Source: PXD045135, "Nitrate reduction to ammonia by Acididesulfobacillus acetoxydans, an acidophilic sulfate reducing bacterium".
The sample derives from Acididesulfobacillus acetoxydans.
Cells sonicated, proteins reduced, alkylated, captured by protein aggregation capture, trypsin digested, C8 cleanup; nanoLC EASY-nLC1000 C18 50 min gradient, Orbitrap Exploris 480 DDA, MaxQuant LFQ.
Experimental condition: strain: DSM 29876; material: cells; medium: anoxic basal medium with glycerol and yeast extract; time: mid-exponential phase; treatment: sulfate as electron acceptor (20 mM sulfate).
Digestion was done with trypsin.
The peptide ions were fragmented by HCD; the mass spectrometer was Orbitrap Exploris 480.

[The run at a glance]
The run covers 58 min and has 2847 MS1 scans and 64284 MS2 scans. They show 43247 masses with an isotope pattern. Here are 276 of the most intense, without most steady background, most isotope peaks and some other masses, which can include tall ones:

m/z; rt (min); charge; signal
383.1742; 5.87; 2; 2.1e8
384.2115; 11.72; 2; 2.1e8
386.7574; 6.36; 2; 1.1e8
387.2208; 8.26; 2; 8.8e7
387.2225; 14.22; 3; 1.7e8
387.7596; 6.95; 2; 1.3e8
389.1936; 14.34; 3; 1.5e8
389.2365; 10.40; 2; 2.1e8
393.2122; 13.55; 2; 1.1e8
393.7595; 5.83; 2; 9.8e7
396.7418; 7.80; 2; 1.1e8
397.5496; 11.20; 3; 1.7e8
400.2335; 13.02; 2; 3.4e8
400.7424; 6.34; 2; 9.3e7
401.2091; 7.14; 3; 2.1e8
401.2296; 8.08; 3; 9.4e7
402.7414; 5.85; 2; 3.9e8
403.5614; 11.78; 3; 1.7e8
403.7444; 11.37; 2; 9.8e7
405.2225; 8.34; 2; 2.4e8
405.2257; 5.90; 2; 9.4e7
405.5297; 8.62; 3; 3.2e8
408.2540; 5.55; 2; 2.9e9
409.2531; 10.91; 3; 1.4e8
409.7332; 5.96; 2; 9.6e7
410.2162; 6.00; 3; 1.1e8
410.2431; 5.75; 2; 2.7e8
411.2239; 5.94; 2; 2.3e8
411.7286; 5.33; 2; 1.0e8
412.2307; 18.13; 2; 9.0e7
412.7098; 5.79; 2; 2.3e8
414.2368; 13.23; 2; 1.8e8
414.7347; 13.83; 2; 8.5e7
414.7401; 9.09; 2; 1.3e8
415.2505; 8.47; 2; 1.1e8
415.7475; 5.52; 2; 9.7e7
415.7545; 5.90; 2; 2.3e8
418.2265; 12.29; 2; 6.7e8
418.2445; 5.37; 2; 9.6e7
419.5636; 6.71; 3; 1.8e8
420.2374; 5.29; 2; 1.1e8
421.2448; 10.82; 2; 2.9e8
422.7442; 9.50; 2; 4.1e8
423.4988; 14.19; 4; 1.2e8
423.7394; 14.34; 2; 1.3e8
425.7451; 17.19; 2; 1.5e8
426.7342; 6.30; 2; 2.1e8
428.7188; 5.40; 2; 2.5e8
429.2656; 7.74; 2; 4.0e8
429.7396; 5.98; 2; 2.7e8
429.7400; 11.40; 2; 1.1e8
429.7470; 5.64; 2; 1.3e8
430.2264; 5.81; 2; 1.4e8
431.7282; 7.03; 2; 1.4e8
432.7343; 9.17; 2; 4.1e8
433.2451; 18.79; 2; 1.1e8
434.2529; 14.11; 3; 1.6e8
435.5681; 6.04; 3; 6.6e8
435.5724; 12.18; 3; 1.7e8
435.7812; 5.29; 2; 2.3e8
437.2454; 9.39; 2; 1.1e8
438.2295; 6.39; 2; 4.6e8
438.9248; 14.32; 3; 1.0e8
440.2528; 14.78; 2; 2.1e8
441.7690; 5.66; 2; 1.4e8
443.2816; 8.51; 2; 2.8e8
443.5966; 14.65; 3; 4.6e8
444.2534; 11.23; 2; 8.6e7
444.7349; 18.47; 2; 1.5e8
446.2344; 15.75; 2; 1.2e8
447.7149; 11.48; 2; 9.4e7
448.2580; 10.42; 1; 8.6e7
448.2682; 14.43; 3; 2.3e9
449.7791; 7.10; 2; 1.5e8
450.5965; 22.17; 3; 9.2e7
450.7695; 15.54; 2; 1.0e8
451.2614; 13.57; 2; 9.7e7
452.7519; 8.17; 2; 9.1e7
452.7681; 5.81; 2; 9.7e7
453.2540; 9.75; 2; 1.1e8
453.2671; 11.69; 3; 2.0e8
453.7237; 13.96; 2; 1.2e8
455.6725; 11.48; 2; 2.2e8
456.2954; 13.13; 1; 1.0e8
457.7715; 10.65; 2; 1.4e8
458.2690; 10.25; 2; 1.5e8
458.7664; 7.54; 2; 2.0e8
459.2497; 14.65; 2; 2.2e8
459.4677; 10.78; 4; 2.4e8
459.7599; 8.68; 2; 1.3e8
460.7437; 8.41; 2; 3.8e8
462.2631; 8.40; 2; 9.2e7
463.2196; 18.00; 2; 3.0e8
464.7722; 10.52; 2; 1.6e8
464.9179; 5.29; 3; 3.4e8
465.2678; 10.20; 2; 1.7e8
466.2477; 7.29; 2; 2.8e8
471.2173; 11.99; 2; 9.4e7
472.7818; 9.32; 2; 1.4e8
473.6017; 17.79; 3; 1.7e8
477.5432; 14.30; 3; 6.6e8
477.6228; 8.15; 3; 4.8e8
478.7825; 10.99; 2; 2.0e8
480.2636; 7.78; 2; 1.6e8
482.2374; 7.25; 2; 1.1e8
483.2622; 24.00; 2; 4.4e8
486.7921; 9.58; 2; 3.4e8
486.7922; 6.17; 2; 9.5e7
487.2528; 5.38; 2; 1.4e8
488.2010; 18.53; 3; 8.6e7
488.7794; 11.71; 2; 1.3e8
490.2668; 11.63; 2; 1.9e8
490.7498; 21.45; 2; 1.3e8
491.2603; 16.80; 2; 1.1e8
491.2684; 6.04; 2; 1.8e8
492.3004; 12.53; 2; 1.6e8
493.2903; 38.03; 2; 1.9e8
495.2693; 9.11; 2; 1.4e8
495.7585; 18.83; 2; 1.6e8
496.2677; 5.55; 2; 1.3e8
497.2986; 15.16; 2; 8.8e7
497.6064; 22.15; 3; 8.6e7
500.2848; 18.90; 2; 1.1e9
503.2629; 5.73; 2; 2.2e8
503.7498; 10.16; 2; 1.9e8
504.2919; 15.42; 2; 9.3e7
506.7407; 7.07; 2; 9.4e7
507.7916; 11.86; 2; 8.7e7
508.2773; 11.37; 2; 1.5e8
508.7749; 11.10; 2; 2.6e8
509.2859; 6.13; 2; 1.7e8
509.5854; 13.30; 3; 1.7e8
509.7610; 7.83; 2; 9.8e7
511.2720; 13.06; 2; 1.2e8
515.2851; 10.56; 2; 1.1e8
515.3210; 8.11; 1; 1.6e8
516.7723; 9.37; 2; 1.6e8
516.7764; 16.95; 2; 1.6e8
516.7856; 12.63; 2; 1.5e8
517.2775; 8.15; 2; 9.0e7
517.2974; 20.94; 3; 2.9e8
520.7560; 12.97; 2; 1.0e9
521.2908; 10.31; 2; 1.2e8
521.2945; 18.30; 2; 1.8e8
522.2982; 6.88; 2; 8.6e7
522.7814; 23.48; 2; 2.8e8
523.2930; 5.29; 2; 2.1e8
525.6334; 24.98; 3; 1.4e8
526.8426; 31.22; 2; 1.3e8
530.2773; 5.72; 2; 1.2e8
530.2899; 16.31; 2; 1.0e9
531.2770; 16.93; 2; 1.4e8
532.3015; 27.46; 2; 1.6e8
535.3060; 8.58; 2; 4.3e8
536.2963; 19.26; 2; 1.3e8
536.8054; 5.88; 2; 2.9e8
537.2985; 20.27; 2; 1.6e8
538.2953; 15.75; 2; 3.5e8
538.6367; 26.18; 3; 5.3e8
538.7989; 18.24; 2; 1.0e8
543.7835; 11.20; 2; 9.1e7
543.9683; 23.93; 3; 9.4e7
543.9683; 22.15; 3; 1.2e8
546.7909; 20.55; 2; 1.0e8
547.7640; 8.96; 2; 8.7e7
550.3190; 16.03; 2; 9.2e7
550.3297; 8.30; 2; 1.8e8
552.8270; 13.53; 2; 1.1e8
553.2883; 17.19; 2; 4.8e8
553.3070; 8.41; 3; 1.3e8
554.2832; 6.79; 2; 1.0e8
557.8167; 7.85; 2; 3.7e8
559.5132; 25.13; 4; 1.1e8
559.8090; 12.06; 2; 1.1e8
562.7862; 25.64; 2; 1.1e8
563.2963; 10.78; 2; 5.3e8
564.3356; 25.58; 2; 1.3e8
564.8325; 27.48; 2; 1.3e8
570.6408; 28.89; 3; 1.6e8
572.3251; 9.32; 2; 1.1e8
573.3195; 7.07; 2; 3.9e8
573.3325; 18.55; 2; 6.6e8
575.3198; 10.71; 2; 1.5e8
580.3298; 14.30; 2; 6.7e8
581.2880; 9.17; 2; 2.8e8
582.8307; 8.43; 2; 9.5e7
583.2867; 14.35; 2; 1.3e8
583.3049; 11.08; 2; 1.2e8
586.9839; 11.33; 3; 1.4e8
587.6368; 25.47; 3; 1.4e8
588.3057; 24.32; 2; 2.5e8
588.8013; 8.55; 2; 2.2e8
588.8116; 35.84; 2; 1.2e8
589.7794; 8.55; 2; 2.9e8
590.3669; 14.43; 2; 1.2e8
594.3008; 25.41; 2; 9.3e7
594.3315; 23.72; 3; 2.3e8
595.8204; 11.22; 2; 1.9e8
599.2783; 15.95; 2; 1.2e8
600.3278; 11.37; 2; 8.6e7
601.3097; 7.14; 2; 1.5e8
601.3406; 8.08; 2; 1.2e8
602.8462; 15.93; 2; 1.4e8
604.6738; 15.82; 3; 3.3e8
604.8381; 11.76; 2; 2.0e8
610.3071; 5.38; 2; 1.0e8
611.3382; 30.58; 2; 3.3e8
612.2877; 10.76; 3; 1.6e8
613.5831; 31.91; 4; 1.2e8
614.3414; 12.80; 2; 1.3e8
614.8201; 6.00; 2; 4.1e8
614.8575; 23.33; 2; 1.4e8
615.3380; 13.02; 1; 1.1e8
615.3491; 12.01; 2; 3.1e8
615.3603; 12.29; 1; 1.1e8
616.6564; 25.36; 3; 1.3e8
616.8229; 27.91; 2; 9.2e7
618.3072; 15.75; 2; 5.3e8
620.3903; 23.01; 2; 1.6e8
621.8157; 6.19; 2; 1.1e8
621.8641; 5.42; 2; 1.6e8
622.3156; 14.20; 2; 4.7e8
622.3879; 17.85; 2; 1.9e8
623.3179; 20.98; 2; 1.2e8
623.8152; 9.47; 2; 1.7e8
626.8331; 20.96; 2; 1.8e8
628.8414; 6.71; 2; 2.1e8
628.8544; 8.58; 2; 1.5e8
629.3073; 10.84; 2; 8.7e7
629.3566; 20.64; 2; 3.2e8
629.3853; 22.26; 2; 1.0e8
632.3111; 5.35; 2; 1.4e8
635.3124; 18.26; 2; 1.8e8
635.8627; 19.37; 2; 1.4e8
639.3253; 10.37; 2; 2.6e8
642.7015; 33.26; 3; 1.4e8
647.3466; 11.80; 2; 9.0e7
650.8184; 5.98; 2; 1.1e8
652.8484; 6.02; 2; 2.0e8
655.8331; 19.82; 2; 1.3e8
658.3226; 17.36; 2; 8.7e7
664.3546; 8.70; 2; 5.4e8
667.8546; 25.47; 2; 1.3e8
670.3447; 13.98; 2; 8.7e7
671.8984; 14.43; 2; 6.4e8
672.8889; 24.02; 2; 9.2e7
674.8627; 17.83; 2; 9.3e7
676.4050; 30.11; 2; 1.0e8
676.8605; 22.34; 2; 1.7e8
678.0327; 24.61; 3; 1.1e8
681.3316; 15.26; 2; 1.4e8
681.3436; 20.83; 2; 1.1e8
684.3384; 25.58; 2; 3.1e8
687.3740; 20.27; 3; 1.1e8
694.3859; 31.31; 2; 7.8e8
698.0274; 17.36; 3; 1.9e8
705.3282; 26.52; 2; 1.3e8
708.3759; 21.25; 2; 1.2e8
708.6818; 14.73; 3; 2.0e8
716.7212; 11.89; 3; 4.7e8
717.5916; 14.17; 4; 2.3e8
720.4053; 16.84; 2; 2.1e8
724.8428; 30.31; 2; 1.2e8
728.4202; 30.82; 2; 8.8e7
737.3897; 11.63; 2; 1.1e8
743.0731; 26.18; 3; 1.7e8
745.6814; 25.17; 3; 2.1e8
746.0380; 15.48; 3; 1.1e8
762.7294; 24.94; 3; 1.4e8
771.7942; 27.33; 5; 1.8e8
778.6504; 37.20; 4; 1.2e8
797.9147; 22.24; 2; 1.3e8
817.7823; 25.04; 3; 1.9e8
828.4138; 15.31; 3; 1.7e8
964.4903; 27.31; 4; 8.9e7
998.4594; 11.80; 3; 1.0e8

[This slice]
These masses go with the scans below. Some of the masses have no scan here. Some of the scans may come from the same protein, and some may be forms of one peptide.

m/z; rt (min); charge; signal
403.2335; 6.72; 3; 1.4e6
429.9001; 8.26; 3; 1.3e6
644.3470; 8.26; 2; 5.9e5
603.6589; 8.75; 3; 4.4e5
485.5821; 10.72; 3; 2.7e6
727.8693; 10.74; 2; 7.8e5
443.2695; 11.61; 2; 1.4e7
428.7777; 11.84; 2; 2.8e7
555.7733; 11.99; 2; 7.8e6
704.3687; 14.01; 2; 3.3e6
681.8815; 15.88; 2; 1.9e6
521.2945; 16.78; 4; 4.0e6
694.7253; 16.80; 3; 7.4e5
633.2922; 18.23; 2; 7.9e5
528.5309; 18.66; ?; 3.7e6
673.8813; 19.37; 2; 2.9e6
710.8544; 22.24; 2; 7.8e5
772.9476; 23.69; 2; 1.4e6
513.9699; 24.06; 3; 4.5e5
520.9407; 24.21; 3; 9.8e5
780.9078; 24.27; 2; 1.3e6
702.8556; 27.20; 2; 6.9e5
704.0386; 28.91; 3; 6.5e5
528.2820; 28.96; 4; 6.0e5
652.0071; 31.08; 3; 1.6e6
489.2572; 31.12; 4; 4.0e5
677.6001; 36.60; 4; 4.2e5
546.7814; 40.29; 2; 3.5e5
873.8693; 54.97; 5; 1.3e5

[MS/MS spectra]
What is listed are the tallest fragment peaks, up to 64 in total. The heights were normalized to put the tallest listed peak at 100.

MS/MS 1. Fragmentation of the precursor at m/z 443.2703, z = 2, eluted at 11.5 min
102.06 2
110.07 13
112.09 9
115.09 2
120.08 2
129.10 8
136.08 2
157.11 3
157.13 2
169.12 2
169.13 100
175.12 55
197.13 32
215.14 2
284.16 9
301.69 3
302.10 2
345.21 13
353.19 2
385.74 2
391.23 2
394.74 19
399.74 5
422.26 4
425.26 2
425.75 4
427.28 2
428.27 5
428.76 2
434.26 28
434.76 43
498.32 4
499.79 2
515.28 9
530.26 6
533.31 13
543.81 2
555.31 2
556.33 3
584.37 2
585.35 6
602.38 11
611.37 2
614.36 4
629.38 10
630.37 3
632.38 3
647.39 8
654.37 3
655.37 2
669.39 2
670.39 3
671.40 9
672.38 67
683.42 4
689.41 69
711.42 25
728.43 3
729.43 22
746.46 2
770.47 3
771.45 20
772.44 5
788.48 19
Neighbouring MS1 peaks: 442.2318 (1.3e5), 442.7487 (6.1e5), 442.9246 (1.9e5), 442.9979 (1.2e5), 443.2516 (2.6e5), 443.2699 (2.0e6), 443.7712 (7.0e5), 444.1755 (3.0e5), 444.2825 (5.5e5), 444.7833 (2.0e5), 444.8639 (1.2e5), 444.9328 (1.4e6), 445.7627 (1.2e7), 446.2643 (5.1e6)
Best hit: PVSSALRR
ID confidence: 98%
Also possible: nothing close
Explained peaks: 169.13 = a2, 689.41 = y6, 672.38 = y6-NH3, 175.12 = y1, 434.76 = p-NH3^2, 197.13 = b2, 434.26 = p-H2O^2, 711.42 = b7, 771.45 = y7-NH3, 394.74 = y7^2, 788.48 = y7, 345.21 = y6^2, 602.38 = y5, 284.16 = b3, 112.09 = R-NH3 immonium, 671.40 = y6-H2O, 585.35 = y5-NH3, 683.42 = a7, 498.32 = y4-NH3, 770.47 = y7-H2O, 157.11 = y1-H2O, 301.69 = y5^2, 427.28 = y3-NH3, 555.31 = b6, 584.37 = y5-H2O, 385.74 = y7-H2O^2, 353.19 = b4-H2O

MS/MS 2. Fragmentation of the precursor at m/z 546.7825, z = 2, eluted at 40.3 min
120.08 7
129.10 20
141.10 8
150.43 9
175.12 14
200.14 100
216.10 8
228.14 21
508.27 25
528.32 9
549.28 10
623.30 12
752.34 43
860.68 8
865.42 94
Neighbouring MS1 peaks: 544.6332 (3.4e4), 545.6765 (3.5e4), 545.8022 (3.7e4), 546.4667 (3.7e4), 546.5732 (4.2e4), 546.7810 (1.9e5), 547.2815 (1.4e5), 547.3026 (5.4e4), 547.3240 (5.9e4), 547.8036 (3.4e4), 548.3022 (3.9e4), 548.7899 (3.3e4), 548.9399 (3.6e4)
Best hit: NILEDFWR
ID confidence: 99%
Also possible: nothing close
Explained peaks: 200.14 = a2, 865.42 = y6, 752.34 = y5, 508.27 = y3, 228.14 = b2, 175.12 = y1, 623.30 = y4, 120.08 = F immonium

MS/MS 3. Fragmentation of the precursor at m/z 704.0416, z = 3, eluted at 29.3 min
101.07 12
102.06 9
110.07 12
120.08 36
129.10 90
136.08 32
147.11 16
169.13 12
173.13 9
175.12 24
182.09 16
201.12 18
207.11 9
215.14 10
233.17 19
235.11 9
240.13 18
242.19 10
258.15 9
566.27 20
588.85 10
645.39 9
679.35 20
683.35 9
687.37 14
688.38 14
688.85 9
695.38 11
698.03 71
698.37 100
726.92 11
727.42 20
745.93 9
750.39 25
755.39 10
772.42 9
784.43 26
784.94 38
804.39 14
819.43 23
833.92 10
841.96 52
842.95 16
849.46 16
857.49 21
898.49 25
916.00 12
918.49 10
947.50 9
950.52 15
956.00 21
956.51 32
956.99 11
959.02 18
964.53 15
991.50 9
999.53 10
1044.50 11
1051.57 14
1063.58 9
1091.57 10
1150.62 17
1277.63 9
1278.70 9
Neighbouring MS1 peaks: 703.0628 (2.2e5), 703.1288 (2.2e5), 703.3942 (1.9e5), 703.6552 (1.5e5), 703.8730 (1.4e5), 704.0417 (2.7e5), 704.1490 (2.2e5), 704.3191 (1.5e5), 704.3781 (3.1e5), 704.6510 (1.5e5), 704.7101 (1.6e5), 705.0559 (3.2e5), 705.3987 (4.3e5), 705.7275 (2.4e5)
Best hit: QADLDDYLFKLEEAKRR
ID confidence: 99%
Also possible: nothing close
Explained peaks: 698.37 = p-NH3^3, 698.03 = p-H2O^3, 841.96 = y13^2, 784.94 = y12^2 isotope, 120.08 = F immonium, 136.08 = Y immonium, 956.51 = y15^2 isotope, 784.43 = y12^2, 898.49 = y14^2, 175.12 = y1, 956.00 = y15^2, 182.09 = b2-H2O, 101.07 = a1, 726.92 = y11^2, 588.85 = y9^2, 102.06 = E immonium, 947.50 = y15-NH3^2, 645.39 = y10^2

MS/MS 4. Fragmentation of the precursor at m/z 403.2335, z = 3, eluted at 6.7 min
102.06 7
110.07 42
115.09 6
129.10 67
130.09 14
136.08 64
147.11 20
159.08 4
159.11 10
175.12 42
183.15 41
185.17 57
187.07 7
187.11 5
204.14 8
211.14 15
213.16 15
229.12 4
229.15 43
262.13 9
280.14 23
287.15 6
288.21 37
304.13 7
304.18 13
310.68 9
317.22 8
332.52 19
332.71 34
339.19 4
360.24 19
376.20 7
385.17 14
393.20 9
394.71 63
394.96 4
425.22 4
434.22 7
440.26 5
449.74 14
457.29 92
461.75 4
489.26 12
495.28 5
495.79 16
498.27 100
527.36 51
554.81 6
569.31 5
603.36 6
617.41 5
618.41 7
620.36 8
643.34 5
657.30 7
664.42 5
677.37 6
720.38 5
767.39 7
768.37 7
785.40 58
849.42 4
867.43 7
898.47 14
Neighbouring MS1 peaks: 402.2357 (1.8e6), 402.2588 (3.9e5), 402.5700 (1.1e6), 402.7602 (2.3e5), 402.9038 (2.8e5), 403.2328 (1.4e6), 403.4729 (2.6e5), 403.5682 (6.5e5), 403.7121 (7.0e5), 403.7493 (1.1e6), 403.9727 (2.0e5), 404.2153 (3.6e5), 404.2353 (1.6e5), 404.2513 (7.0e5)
Best hit: VLPISERHEK
ID confidence: 99%
Also possible: nothing close
Explained peaks: 498.27 = y8^2, 129.10 = y1-H2O, 785.40 = y6, 185.17 = a2, 110.07 = H immonium, 147.11 = y1, 332.52 = y8^3, 213.16 = b2, 130.09 = y1-NH3, 898.47 = y7, 449.74 = y7^2, 489.26 = y8-H2O^2, 393.20 = y6^2, 768.37 = y6-NH3, 102.06 = E immonium, 767.39 = y6-H2O, 554.81 = y9^2, 569.31 = y4, 720.38 = internal-PISERH

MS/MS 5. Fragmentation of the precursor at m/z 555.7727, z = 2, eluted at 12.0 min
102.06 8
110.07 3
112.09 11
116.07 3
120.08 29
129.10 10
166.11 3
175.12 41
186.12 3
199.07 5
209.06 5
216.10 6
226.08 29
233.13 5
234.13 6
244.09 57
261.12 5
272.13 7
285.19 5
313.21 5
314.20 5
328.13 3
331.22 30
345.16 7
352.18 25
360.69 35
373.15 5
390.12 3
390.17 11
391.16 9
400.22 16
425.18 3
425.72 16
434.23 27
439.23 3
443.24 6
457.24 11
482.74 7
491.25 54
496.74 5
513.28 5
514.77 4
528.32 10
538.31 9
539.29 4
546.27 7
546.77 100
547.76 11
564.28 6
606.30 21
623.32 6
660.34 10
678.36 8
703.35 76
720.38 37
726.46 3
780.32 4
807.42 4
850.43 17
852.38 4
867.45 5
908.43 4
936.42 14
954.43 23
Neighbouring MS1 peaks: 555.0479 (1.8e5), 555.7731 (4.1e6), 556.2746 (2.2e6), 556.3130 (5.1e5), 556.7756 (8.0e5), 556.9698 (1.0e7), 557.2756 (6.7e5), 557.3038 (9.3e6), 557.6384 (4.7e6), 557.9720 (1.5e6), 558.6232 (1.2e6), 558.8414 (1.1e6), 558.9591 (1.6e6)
Best hit: ENFPYERR
ID confidence: 99%
Also possible: nothing close
Explained peaks: 546.77 = p-H2O^2, 703.35 = y5-NH3, 244.09 = b2, 491.25 = y7^2, 175.12 = y1, 720.38 = y5, 360.69 = y5^2, 331.22 = y2, 226.08 = b2-H2O, 120.08 = F immonium, 434.23 = y6^2, 352.18 = y5-NH3^2, 606.30 = y4-NH3, 850.43 = y6-NH3, 425.72 = y6-NH3^2, 936.42 = b7, 112.09 = R-NH3 immonium, 390.17 = internal-PYE, 391.16 = b3, 102.06 = a1, 546.27 = internal-PYER, 482.74 = y7-NH3^2, 216.10 = a2, 443.24 = y3-NH3, 623.32 = y4, 867.45 = y6, 261.12 = internal-PY, 313.21 = y2-H2O, 233.13 = internal-PY-CO, 373.15 = b3-H2O, 314.20 = y2-NH3, 780.32 = b6, 908.43 = a7

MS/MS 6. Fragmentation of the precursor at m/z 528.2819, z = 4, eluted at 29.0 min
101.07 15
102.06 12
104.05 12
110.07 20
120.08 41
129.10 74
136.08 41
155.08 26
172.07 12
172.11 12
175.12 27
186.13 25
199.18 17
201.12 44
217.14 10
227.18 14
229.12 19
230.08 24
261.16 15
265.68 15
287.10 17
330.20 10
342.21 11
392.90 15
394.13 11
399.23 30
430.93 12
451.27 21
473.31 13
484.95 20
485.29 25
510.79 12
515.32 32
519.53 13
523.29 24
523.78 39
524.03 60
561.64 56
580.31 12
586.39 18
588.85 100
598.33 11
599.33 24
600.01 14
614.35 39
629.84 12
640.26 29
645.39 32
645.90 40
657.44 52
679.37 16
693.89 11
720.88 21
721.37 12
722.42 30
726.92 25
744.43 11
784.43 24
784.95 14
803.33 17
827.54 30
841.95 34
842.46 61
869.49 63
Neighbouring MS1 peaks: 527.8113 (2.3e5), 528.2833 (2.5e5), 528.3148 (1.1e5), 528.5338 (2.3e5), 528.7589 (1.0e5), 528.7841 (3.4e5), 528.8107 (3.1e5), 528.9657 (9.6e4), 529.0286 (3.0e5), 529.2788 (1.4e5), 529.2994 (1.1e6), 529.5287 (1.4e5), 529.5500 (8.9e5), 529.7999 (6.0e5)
Same neutral mass as scan 3, in a different charge state and at about the same time. Shared peaks include that scan's y1, y9^2, y10^2, y11^2, y12^2 and y13^2.
Best hit: QADLDDYLFKLEEAKRR
ID confidence: 99%
Also possible: nothing close
Explained peaks: 588.85 = y9^2, 842.46 = y13^2 isotope, 524.03 = p-NH3^4, 561.64 = y13^3, 201.12 = internal-DL-CO, 120.08 = F immonium, 136.08 = Y immonium, 645.90 = y10^2 isotope, 523.78 = p-H2O^4, 841.95 = y13^2, 515.32 = y8^2, 645.39 = y10^2, 640.26 = b6-H2O, 175.12 = y1, 485.29 = internal-EAKR, 726.92 = y11^2, 523.29 = y12^3, 784.43 = y12^2, 599.33 = y14^3, 451.27 = y7^2, 484.95 = y11^3, 229.12 = internal-DL, 803.33 = b7-H2O, 101.07 = a1, 265.68 = y4^2, 392.90 = y9^3, 102.06 = E immonium, 172.11 = a2, 394.13 = internal-DDY, 330.20 = y5^2
Apparently also in the isolation window: NDGIAILVGGK, 2+, precursor 528.81. Ions: 230.08 = b2, 261.16 = y3, 287.10 = b3, 473.31 = y5, 657.44 = y7, 827.54 = y9

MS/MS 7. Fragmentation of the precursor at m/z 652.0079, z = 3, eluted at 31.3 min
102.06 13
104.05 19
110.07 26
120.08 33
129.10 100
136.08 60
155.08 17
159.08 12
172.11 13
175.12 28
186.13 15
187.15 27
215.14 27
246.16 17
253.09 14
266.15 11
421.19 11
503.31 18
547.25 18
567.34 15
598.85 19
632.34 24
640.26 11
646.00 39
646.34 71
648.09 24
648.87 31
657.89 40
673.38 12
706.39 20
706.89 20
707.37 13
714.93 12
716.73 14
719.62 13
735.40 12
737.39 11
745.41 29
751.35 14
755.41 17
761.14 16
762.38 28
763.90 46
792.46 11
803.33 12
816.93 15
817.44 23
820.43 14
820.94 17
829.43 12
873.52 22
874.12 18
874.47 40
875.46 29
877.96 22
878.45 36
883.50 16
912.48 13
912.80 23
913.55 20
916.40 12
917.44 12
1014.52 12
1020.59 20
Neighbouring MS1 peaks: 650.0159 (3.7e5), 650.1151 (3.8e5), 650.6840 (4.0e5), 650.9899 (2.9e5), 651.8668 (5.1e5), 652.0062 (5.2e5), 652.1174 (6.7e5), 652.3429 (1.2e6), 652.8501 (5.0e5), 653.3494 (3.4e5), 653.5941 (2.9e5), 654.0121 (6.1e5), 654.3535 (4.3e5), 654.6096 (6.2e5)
Compared with scan 6, this peptide measures about 156.10 Da lighter. Recurring here: that scan's y1. Shifted by that mass, divided by the ion's charge: that scan's y10^2 to 567.34 (y9^2 here), y11^2 to 648.87 (y10^2 here), y12^2 to 706.39 (y11^2 here), y13^2 to 763.90 (y12^2 here).
Best hit: QADLDDYLFKLEEAKR
ID confidence: 99%
Also possible: nothing close
Explained peaks: 646.34 = p-NH3^3, 136.08 = Y immonium, 763.90 = y12^2, 646.00 = p-H2O^3, 120.08 = F immonium, 648.87 = y10^2, 745.41 = y6, 175.12 = y1, 632.34 = y5, 873.52 = y7, 877.96 = y14^2, 1020.59 = y8, 706.89 = y11^2 isotope, 706.39 = y11^2, 567.34 = y9^2, 820.43 = y13^2, 102.06 = E immonium, 172.11 = a2, 803.33 = b7-H2O, 916.40 = b8-H2O, 640.26 = b6-H2O

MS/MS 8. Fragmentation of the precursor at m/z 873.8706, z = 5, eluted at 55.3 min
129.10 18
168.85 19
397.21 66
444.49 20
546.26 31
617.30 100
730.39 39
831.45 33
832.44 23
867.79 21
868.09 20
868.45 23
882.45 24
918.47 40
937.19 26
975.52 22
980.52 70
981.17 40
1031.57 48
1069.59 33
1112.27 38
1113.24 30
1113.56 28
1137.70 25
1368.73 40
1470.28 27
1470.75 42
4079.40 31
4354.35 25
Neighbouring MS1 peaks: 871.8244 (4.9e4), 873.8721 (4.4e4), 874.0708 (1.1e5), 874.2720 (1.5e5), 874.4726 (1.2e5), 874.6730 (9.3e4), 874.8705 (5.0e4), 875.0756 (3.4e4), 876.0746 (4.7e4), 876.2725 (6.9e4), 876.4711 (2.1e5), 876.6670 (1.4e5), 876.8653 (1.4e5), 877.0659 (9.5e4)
Best hit: not identified

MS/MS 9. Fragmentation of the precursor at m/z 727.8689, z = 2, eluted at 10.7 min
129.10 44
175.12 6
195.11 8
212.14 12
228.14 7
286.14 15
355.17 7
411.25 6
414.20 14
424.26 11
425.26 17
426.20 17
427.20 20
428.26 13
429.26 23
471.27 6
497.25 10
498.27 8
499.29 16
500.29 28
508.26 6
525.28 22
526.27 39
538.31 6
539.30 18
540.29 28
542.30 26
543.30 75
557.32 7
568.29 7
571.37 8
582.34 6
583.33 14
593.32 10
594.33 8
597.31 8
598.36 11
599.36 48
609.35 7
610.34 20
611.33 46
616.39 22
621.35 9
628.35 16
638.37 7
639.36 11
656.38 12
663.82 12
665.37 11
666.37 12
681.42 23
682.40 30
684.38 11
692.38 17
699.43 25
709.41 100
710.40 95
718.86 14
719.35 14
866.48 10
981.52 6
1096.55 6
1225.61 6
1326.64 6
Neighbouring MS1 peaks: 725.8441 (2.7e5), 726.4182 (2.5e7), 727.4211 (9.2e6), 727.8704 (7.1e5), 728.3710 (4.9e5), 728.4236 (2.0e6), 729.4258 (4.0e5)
Best hit: KTEDDHAQELLR
ID confidence: 90%
Also possible: nothing close
Explained peaks: 718.86 = p-H2O^2, 719.35 = p-NH3^2, 663.82 = y11^2, 212.14 = b2-H2O, 866.48 = y7, 981.52 = y8, 1326.64 = y11, 175.12 = y1, 1096.55 = y9

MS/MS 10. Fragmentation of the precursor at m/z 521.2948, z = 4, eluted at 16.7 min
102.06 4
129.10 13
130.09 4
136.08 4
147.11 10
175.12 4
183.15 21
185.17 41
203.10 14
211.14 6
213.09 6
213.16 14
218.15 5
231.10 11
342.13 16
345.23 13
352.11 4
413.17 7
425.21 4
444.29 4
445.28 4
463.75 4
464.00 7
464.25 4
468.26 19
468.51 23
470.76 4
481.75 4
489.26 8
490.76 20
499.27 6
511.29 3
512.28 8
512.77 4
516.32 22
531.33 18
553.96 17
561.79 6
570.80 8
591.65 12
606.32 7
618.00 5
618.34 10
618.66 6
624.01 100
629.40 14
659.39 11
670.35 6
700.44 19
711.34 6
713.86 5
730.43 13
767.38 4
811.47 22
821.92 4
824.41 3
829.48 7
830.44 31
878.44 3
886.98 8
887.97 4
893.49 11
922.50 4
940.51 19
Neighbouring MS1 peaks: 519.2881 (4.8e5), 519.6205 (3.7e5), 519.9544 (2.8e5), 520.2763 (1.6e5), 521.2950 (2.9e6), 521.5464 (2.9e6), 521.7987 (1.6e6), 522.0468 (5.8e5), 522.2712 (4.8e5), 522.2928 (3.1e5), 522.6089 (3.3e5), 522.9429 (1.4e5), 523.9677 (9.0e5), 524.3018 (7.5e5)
Compared with scan 4, this peptide measures about 874.47 Da heavier. Recurring here: that scan's b2. Moved by the same mass, divided by the ion's charge: scan 4's y6^2 to 830.44 (y14^2 here), y7^2 to 886.98 (y15^2 here), y8^3 to 624.01 (y16^3 here).
Best hit: VLPISERHEKYAQSVVAR
ID confidence: 99%
Also possible: nothing close
Explained peaks: 624.01 = y16^3, 185.17 = a2, 830.44 = y14^2, 468.51 = y16^4 isotope, 183.15 = internal-LP-CO, 468.26 = y16^4, 531.33 = y5, 553.96 = y14^3, 213.16 = b2, 730.43 = y7, 345.23 = y3, 591.65 = y15^3, 893.49 = y8, 659.39 = y6, 886.98 = y15^2, 211.14 = internal-LP, 444.29 = y4, 102.06 = E immonium, 175.12 = y1, 136.08 = Y immonium, 821.92 = y14-NH3^2, 511.29 = y9^2

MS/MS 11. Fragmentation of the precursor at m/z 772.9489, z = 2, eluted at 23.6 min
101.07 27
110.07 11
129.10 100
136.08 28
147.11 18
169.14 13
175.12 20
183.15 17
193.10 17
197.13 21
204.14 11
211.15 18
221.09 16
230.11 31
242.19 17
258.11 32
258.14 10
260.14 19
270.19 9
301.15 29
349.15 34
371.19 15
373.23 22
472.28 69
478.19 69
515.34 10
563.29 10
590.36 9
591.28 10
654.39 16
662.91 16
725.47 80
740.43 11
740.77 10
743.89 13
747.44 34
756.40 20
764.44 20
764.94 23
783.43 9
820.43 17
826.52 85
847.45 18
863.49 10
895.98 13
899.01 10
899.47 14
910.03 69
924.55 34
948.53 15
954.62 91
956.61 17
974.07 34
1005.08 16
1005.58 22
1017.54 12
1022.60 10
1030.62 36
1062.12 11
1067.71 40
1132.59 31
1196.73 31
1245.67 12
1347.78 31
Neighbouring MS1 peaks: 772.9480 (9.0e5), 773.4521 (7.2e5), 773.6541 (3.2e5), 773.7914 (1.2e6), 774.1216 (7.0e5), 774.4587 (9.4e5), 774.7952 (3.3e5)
Best hit: GYQEIKTPIILNR
ID confidence: 99%
Also possible: nothing close
Explained peaks: 954.62 = y8, 826.52 = y7, 725.47 = y6, 478.19 = b4, 472.28 = internal-EIKT, 1067.71 = y9, 349.15 = b3, 1196.73 = y10, 136.08 = Y immonium, 101.07 = Q immonium, 175.12 = y1, 764.44 = p-NH3^2, 820.43 = b7, 193.10 = a2, 221.09 = b2, 662.91 = y11^2, 654.39 = y11-NH3^2, 371.19 = internal-QEI, 899.47 = b8-H2O, 515.34 = y4, 591.28 = b5, 563.29 = a5, 590.36 = y10-NH3^2

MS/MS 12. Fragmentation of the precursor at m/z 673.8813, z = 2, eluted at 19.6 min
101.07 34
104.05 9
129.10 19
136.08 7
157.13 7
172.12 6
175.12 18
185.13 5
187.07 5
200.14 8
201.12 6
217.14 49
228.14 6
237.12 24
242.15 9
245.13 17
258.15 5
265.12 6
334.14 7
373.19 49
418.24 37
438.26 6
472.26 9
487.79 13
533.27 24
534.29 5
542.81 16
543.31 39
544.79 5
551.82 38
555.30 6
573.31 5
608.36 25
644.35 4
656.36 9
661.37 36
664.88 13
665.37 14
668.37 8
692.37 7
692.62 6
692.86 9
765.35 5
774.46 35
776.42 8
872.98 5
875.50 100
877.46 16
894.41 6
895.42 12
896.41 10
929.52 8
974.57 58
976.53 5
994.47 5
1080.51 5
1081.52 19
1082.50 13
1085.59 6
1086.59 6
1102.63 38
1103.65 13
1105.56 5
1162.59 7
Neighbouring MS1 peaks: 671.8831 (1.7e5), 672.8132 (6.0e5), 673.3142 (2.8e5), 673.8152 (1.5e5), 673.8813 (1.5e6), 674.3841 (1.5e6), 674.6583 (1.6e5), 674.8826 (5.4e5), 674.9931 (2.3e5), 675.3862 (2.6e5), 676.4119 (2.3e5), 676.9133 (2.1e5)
Best hit: MLQVTLKDGSVR
ID confidence: 99%
Also possible: nothing close
Explained peaks: 875.50 = y8, 974.57 = y9, 373.19 = b3, 217.14 = a2, 543.31 = y10-NH3^2, 551.82 = y10^2, 1102.63 = y10, 418.24 = y4, 661.37 = y6, 774.46 = y7, 101.07 = Q immonium, 608.36 = y11^2, 533.27 = y5, 175.12 = y1, 245.13 = b2, 542.81 = y10-H2O^2, 665.37 = p-NH3^2, 664.88 = p-H2O^2, 487.79 = y9^2, 104.05 = M immonium, 472.26 = b4, 242.15 = internal-LQ, 200.14 = internal-QV-CO, 929.52 = b8, 555.30 = b5-H2O, 438.26 = y8^2, 201.12 = internal-VT, 228.14 = internal-QV, 573.31 = b5

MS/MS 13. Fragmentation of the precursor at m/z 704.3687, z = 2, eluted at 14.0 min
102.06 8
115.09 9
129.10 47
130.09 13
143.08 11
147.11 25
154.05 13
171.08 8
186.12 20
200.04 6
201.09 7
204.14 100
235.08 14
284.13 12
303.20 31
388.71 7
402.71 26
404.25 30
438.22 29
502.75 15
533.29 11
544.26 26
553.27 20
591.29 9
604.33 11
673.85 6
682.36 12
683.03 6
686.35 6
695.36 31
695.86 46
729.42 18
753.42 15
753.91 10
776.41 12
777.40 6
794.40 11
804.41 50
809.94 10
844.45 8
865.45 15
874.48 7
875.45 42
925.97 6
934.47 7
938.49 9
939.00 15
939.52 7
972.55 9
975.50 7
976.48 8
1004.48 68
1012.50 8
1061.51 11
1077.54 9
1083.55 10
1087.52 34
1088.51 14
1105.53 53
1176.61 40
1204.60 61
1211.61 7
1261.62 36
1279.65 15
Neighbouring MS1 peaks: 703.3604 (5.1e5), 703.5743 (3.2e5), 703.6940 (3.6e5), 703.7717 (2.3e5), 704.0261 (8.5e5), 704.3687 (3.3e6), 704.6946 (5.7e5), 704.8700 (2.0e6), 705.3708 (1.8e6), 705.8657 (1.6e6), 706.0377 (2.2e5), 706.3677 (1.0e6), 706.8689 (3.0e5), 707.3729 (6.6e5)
Best hit: RFTGENVAETVGK
ID confidence: 99%
Also possible: nothing close
Explained peaks: 204.14 = y2, 1004.48 = b9, 1204.60 = b11, 1105.53 = b10, 804.41 = b7, 129.10 = y1-H2O, 695.86 = p-NH3^2, 875.45 = b8, 1176.61 = a11, 1261.62 = b12, 1087.52 = b10-H2O, 303.20 = y3, 695.36 = p-H2O^2, 404.25 = y4, 438.22 = b8^2, 544.26 = b10-H2O^2, 402.71 = b7^2, 147.11 = y1, 553.27 = b10^2, 186.12 = y2-H2O, 502.75 = b9^2, 1088.51 = b10-NH3, 130.09 = y1-NH3, 776.41 = a7, 533.29 = y5, 604.33 = y6, 1077.54 = a10, 591.29 = b5, 102.06 = E immonium, 976.48 = a9, 201.09 = internal-AE

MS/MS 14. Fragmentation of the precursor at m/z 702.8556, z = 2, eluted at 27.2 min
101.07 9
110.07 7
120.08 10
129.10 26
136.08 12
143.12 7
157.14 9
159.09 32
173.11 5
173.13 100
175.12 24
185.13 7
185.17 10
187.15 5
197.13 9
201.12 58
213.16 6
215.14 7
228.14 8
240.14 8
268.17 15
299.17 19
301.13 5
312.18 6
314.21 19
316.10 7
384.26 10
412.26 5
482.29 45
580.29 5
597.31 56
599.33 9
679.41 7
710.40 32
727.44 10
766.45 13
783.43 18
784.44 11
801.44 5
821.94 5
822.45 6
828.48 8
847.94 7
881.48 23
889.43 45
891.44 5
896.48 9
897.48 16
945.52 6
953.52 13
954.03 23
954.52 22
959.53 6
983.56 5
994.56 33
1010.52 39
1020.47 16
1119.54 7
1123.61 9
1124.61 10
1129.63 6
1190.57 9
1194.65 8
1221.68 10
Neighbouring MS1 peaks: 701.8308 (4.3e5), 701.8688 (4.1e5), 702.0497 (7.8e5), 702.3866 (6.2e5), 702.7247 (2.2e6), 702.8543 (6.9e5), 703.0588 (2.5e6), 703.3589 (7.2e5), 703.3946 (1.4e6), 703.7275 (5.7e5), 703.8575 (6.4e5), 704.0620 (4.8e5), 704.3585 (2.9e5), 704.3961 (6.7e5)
Best hit: ITAVMPYYGYAR
ID confidence: 90%
Also possible: nothing close
Explained peaks: 889.43 = y7, 175.12 = y1, 1020.47 = y8, 268.17 = b3-H2O, 136.08 = Y immonium, 1190.57 = y10, 197.13 = b2-H2O, 215.14 = b2, 1119.54 = y9, 187.15 = a2

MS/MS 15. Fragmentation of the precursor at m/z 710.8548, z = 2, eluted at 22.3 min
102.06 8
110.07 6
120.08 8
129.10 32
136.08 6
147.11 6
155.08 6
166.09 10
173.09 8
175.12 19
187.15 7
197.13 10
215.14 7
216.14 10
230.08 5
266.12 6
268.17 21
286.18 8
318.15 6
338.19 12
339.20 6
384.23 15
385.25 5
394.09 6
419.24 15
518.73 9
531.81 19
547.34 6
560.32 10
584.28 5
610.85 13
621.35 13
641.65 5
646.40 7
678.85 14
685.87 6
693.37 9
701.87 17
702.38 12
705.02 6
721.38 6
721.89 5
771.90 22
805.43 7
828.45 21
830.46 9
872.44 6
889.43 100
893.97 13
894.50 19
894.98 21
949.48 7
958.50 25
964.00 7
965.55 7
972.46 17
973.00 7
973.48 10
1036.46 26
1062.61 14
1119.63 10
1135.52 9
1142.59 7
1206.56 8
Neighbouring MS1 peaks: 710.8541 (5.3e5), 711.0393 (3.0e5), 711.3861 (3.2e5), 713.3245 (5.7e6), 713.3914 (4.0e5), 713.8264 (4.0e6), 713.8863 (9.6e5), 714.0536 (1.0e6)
Compared with scan 14, this peptide measures about 16.00 Da heavier. Shared peaks include that scan's b2, y1 and y7. Moved by the same mass: scan 14's y8 to 1036.46, y9 to 1135.52, y10 to 1206.56.
Best hit: ITAVM(ox)PYYGYAR
ID confidence: 90%
Also possible: nothing close
Explained peaks: 889.43 = y7, 1036.46 = y8, 268.17 = b3-H2O, 175.12 = y1, 972.46 = y8-CH4SO, 197.13 = b2-H2O, 1135.52 = y9, 518.73 = y8^2, 1206.56 = y10, 286.18 = b3, 187.15 = a2, 215.14 = b2, 136.08 = Y immonium, 318.15 = internal-AVM(ox), 385.25 = b4
Apparently also in the isolation window: EATGPATFVKPFR, 2+, precursor 710.89. Ions: 419.24 = y3, 547.34 = y4, 1062.61 = y9, 1119.63 = y10

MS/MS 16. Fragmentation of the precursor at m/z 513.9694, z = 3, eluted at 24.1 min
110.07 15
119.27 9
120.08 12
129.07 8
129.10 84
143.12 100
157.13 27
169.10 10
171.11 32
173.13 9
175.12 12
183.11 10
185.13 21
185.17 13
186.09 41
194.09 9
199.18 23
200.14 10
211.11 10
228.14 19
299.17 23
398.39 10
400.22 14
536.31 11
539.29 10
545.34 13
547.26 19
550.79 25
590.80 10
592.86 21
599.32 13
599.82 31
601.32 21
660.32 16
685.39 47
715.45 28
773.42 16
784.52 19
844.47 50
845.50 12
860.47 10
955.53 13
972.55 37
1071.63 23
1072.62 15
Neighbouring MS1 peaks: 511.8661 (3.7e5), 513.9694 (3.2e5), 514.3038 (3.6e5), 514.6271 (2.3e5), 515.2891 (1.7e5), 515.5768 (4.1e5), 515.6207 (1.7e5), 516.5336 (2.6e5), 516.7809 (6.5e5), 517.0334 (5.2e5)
Best hit: AVGQLVQEGLLERK
ID confidence: 99%
Also possible: nothing close
Explained peaks: 143.12 = a2, 129.10 = y1-H2O, 685.39 = y12^2, 186.09 = internal-GQ, 972.55 = y8, 171.11 = b2, 715.45 = y6, 1071.63 = y9, 299.17 = internal-GQL, 592.86 = y10^2, 228.14 = b3, 955.53 = y8-NH3, 545.34 = y4, 536.31 = y9^2, 200.14 = a3

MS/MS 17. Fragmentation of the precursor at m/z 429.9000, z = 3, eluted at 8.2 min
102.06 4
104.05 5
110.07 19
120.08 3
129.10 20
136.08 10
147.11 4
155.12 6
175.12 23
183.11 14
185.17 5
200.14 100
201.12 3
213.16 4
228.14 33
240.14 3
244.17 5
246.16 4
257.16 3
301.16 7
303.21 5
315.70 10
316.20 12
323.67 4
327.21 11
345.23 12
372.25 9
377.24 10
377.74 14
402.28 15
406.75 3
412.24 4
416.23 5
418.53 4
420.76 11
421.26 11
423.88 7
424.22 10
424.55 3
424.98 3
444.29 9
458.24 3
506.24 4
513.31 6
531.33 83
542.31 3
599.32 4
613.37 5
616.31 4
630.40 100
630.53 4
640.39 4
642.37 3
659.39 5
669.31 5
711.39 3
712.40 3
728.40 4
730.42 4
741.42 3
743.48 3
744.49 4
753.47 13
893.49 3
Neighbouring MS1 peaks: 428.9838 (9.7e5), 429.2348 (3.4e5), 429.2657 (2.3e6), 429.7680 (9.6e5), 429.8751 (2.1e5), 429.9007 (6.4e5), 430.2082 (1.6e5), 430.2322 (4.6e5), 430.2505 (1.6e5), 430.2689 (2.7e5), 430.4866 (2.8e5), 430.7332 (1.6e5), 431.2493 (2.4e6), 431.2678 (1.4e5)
Compared with scan 10, the neutral mass is about 794.47 Da lighter. The peaks in common include scan 10's y1, y3, y4, y5, y6, y7 and y8.
Best hit: HEKYAQSVVAR
ID confidence: 99%
Also possible: nothing close
Explained peaks: 531.33 = y5, 175.12 = y1, 110.07 = H immonium, 345.23 = y3, 424.22 = p-NH3^3, 136.08 = Y immonium, 444.29 = y4, 513.31 = y5-H2O, 659.39 = y6, 246.16 = y2, 730.42 = y7, 102.06 = E immonium, 257.16 = y5-H2O^2, 642.37 = y6-NH3, 893.49 = y8

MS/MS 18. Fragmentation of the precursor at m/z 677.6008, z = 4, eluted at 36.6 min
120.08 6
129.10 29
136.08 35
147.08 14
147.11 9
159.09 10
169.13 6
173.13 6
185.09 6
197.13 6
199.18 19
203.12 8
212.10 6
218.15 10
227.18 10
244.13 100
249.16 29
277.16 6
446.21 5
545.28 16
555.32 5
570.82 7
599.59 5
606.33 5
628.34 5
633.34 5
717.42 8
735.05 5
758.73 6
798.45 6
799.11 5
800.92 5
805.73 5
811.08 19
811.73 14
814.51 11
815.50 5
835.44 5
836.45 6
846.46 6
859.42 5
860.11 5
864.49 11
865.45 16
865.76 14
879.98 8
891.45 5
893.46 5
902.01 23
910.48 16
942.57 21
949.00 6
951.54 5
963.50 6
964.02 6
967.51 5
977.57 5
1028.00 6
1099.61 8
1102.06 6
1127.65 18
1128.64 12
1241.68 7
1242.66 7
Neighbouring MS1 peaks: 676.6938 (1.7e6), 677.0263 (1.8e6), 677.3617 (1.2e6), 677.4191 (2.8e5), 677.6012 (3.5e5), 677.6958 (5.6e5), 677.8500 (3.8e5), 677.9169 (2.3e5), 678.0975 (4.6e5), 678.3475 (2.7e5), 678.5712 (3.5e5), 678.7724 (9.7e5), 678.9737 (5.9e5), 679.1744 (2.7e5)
Best hit: IYGTAFEKQADLDDYLFKLEEAK
ID confidence: 99%
Also possible: nothing close
Explained peaks: 136.08 = Y immonium, 129.10 = y1-H2O, 249.16 = a2, 811.08 = y21^3, 910.48 = b8, 864.49 = y7, 218.15 = y2, 147.11 = y1, 717.42 = y6, 570.82 = y9^2, 963.50 = y16^2, 1028.00 = y17^2, 120.08 = F immonium, 277.16 = b2, 846.46 = y7-H2O, 977.57 = y8, 893.46 = b8-NH3, 835.44 = y14^2, 628.34 = y10^2

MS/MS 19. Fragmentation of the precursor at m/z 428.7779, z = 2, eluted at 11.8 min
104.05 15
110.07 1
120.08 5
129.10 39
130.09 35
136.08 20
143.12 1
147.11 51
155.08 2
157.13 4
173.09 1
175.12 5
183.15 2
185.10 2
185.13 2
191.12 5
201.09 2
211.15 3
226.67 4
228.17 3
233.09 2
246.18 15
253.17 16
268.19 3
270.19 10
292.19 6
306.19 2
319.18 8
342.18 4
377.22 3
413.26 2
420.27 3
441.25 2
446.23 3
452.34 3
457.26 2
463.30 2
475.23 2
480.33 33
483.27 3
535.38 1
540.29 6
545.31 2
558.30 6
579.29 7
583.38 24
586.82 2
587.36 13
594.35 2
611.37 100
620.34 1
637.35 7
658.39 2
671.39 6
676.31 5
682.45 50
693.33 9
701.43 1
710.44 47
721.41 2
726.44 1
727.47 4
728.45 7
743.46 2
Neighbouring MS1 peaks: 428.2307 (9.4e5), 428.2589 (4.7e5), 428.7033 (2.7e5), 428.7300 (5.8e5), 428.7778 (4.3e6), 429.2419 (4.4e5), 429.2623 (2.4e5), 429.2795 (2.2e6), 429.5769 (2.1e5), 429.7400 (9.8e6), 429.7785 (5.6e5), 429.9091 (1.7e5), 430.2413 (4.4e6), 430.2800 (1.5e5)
Best hit: IRPLMVK
ID confidence: 99%
Also possible: nothing close
Explained peaks: 611.37 = b5, 147.11 = y1, 682.45 = a6, 710.44 = b6, 129.10 = y1-H2O, 130.09 = y1-NH3, 480.33 = b4, 583.38 = a5, 253.17 = b2-NH3, 246.18 = y2, 104.05 = M immonium, 587.36 = y5, 270.19 = b2, 342.18 = internal-PLM, 228.17 = y2-H2O, 211.15 = internal-PL, 452.34 = a4, 377.22 = y3, 420.27 = p-NH3^2, 306.19 = b5^2, 594.35 = b5-NH3, 441.25 = internal-PLMV, 463.30 = b4-NH3, 743.46 = y6, 183.15 = internal-PL-CO, 726.44 = y6-NH3

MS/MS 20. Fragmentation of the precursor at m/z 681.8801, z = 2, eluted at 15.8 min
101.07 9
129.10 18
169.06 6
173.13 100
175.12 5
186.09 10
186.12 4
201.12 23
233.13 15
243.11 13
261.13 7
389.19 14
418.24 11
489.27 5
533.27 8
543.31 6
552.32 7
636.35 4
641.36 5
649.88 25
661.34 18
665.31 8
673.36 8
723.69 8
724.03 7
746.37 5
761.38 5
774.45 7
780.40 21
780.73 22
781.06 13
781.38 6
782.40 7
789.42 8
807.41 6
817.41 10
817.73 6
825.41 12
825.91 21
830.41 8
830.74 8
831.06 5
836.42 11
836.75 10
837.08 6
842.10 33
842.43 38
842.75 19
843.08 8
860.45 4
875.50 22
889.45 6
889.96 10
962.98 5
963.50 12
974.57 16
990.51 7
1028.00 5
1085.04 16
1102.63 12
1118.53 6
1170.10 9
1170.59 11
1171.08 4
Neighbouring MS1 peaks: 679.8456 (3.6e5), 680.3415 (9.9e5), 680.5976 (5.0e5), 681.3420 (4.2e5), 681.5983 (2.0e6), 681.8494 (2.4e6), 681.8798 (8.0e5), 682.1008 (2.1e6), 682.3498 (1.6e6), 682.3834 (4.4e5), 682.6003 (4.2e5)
Relative to scan 12, this peptide measures about 16.00 Da heavier. Shared peaks include that scan's y1, y4, y5, y7, y8, y9 and y10. Moved by the same mass: that scan's b2 to 261.13, b3 to 389.19.
Best hit: M(ox)LQVTLKDGSVR
ID confidence: 99%
Also possible: nothing close
Explained peaks: 649.88 = p-CH4SO^2, 875.50 = y8, 974.57 = y9, 233.13 = a2, 389.19 = b3, 1102.63 = y10, 418.24 = y4, 101.07 = Q immonium, 533.27 = y5, 673.36 = p-NH3^2, 774.45 = y7, 261.13 = b2, 543.31 = y10-NH3^2, 175.12 = y1

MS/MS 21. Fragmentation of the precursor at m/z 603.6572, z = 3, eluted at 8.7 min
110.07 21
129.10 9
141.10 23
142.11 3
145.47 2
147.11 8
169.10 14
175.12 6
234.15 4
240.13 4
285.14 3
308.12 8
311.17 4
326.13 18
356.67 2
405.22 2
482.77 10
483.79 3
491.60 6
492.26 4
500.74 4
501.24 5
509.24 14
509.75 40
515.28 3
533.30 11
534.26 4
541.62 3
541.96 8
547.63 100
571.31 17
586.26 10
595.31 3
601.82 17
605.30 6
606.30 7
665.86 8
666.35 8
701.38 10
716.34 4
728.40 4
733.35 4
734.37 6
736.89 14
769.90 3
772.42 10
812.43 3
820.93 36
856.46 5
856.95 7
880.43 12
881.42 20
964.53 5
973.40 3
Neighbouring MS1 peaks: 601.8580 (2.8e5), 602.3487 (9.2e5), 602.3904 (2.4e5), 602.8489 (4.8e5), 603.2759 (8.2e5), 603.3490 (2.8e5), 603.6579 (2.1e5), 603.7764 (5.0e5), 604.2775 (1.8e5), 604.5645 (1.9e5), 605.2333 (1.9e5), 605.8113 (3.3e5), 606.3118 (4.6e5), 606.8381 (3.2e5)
Best hit: PAPAAAQHTPAPAARPER
ID confidence: 99%
Also possible: nothing close
Explained peaks: 547.63 = y16^3, 820.93 = y16^2, 141.10 = a2, 110.07 = H immonium, 601.82 = y11^2, 571.31 = y17^3, 169.10 = b2, 736.89 = y14^2, 533.30 = y10^2, 482.77 = y9^2, 772.42 = y15^2, 701.38 = y13^2, 666.35 = y12^2 isotope, 665.86 = y12^2, 856.95 = y17^2 isotope, 175.12 = y1, 964.53 = y9, 856.46 = y17^2, 240.13 = internal-APA, 311.17 = internal-APAA, 812.43 = y16-NH3^2, 515.28 = y15^3, 142.11 = a2 isotope

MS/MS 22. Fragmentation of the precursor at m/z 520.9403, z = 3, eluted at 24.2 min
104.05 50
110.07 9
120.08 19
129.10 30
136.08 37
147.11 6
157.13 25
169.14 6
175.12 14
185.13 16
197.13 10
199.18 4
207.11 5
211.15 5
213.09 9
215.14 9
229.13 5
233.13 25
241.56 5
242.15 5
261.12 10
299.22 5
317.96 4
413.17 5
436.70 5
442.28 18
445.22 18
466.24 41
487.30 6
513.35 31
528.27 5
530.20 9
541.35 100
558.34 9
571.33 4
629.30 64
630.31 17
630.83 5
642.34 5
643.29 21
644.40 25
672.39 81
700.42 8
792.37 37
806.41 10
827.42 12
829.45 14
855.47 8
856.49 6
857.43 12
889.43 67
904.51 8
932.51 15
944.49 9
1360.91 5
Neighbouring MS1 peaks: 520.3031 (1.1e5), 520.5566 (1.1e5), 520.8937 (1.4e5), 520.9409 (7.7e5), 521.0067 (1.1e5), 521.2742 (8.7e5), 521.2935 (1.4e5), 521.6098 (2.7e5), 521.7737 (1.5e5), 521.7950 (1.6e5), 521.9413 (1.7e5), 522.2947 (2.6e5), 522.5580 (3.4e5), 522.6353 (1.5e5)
Best hit: RITAVMPYYGYAR
ID confidence: 99%
Also possible: nothing close
Explained peaks: 541.35 = b5, 672.39 = b6, 889.43 = y7, 104.05 = M immonium, 466.24 = y4, 136.08 = Y immonium, 792.37 = y6, 513.35 = a5, 644.40 = a6, 233.13 = internal-PY-CO, 442.28 = b4, 445.22 = y7^2, 932.51 = b8, 175.12 = y1, 261.12 = internal-PY, 197.13 = internal-IT-H2O, 215.14 = internal-IT, 904.51 = a8, 436.70 = y7-NH3^2

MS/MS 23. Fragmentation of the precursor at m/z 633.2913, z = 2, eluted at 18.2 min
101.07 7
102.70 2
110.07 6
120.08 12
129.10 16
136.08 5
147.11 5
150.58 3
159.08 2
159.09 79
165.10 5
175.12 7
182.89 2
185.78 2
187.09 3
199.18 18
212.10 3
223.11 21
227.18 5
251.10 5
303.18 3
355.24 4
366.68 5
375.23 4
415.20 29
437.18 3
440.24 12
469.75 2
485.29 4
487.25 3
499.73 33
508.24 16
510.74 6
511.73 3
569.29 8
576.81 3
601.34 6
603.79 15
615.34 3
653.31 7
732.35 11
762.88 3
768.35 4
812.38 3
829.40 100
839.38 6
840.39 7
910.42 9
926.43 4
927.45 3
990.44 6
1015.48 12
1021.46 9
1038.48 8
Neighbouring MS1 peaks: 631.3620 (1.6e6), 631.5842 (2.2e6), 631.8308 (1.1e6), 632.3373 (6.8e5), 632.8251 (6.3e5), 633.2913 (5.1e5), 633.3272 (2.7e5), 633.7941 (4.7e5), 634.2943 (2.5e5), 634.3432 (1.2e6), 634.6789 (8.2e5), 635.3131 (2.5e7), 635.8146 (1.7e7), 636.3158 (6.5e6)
Best hit: SYWPYEHGAR
ID confidence: 99%
Also possible: nothing close
Explained peaks: 829.40 = y7, 159.09 = W immonium, 499.73 = y8-NH3^2, 415.20 = y7^2, 223.11 = a2, 508.24 = y8^2, 440.24 = y4, 1015.48 = y8, 732.35 = y6, 569.29 = y5, 175.12 = y1, 110.07 = H immonium, 136.08 = Y immonium, 251.10 = b2, 366.68 = y6^2, 303.18 = y3, 812.38 = y7-NH3, 437.18 = b3
Apparently also in the isolation window: LIQAADYDVEK, 2+, precursor 632.83. Ions: 147.11 = y1, 227.18 = b2, 355.24 = b3, 375.23 = y3, 653.31 = y5, 768.35 = y6, 839.38 = y7, 910.42 = y8, 1038.48 = y9

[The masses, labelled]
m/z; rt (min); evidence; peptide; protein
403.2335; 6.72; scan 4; VLPISERHEK; thrS
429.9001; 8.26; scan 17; HEKYAQSVVAR; thrS
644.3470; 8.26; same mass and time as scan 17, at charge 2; HEKYAQSVVAR; thrS
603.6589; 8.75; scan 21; PAPAAAQHTPAPAARPER; Flagellar biosynthesis protein FlhF (A0A8S0WHW0)
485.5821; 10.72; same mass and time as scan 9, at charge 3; KTEDDHAQELLR; Pyridoxamine 5'-phosphate oxidase (A0A8S0WWX2)
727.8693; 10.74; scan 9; KTEDDHAQELLR; Pyridoxamine 5'-phosphate oxidase (A0A8S0WWX2)
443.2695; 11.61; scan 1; PVSSALRR; Uncharacterized protein (A0A8S0XD71)
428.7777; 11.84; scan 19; IRPLMVK; Septum site-determining protein MinD (A0A8S0VVG4)
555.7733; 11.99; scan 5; ENFPYERR; thrS
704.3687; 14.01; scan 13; RFTGENVAETVGK; Flagellar biosynthesis protein FlhF (A0A8S0WHW0)
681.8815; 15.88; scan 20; M(ox)LQVTLKDGSVR; thrS
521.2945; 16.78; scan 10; VLPISERHEKYAQSVVAR; thrS
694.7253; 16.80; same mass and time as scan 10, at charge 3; VLPISERHEKYAQSVVAR; thrS
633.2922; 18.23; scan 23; SYWPYEHGAR; GntR bacterial regulatory protein HTH signature (A0A8S0X771)
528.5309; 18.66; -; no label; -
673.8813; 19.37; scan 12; MLQVTLKDGSVR; thrS
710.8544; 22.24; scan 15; ITAVM(ox)PYYGYAR; prs
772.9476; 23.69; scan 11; GYQEIKTPIILNR; thrS
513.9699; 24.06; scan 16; AVGQLVQEGLLERK; GntR bacterial regulatory protein HTH signature (A0A8S0X771)
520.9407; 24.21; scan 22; RITAVMPYYGYAR; prs
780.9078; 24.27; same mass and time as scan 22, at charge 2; RITAVMPYYGYAR; prs
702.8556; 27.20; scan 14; ITAVMPYYGYAR; prs
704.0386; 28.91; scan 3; QADLDDYLFKLEEAKRR; thrS
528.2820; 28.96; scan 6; QADLDDYLFKLEEAKRR; thrS
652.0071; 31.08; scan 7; QADLDDYLFKLEEAKR; thrS
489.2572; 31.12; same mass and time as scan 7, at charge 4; QADLDDYLFKLEEAKR; thrS
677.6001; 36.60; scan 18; IYGTAFEKQADLDDYLFKLEEAK; thrS
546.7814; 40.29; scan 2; NILEDFWR; thrS
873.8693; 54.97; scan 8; no label; -

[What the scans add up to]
- Scans 2, 3, 4, 5, 6, 7, 10, 11, 12, 17, 18 and 20: 10 peptides of Threonine--tRNA ligase (thrS, A0A8S0Y1T8). These scans cover residues 1-12, 130-137, 217-241, 274-281, 288-300 and 542-559 of its 644 residues.
- Scans 13 and 21: 2 peptides of Flagellar biosynthesis protein FlhF (DEACI_0254, A0A8S0WHW0). These scans cover residues 5-17 and 104-121 of its 430 residues.
- Scans 14, 15 and 22: 2 peptides of Ribose-phosphate pyrophosphokinase (prs, A0A8S0WE65). These scans cover residues 86-98 of its 313 residues.
- Scans 16 and 23: 2 peptides of GntR bacterial regulatory protein HTH signature (DEACI_0056, A0A8S0X771). These scans cover residues 53-66 and 149-158 of its 255 residues.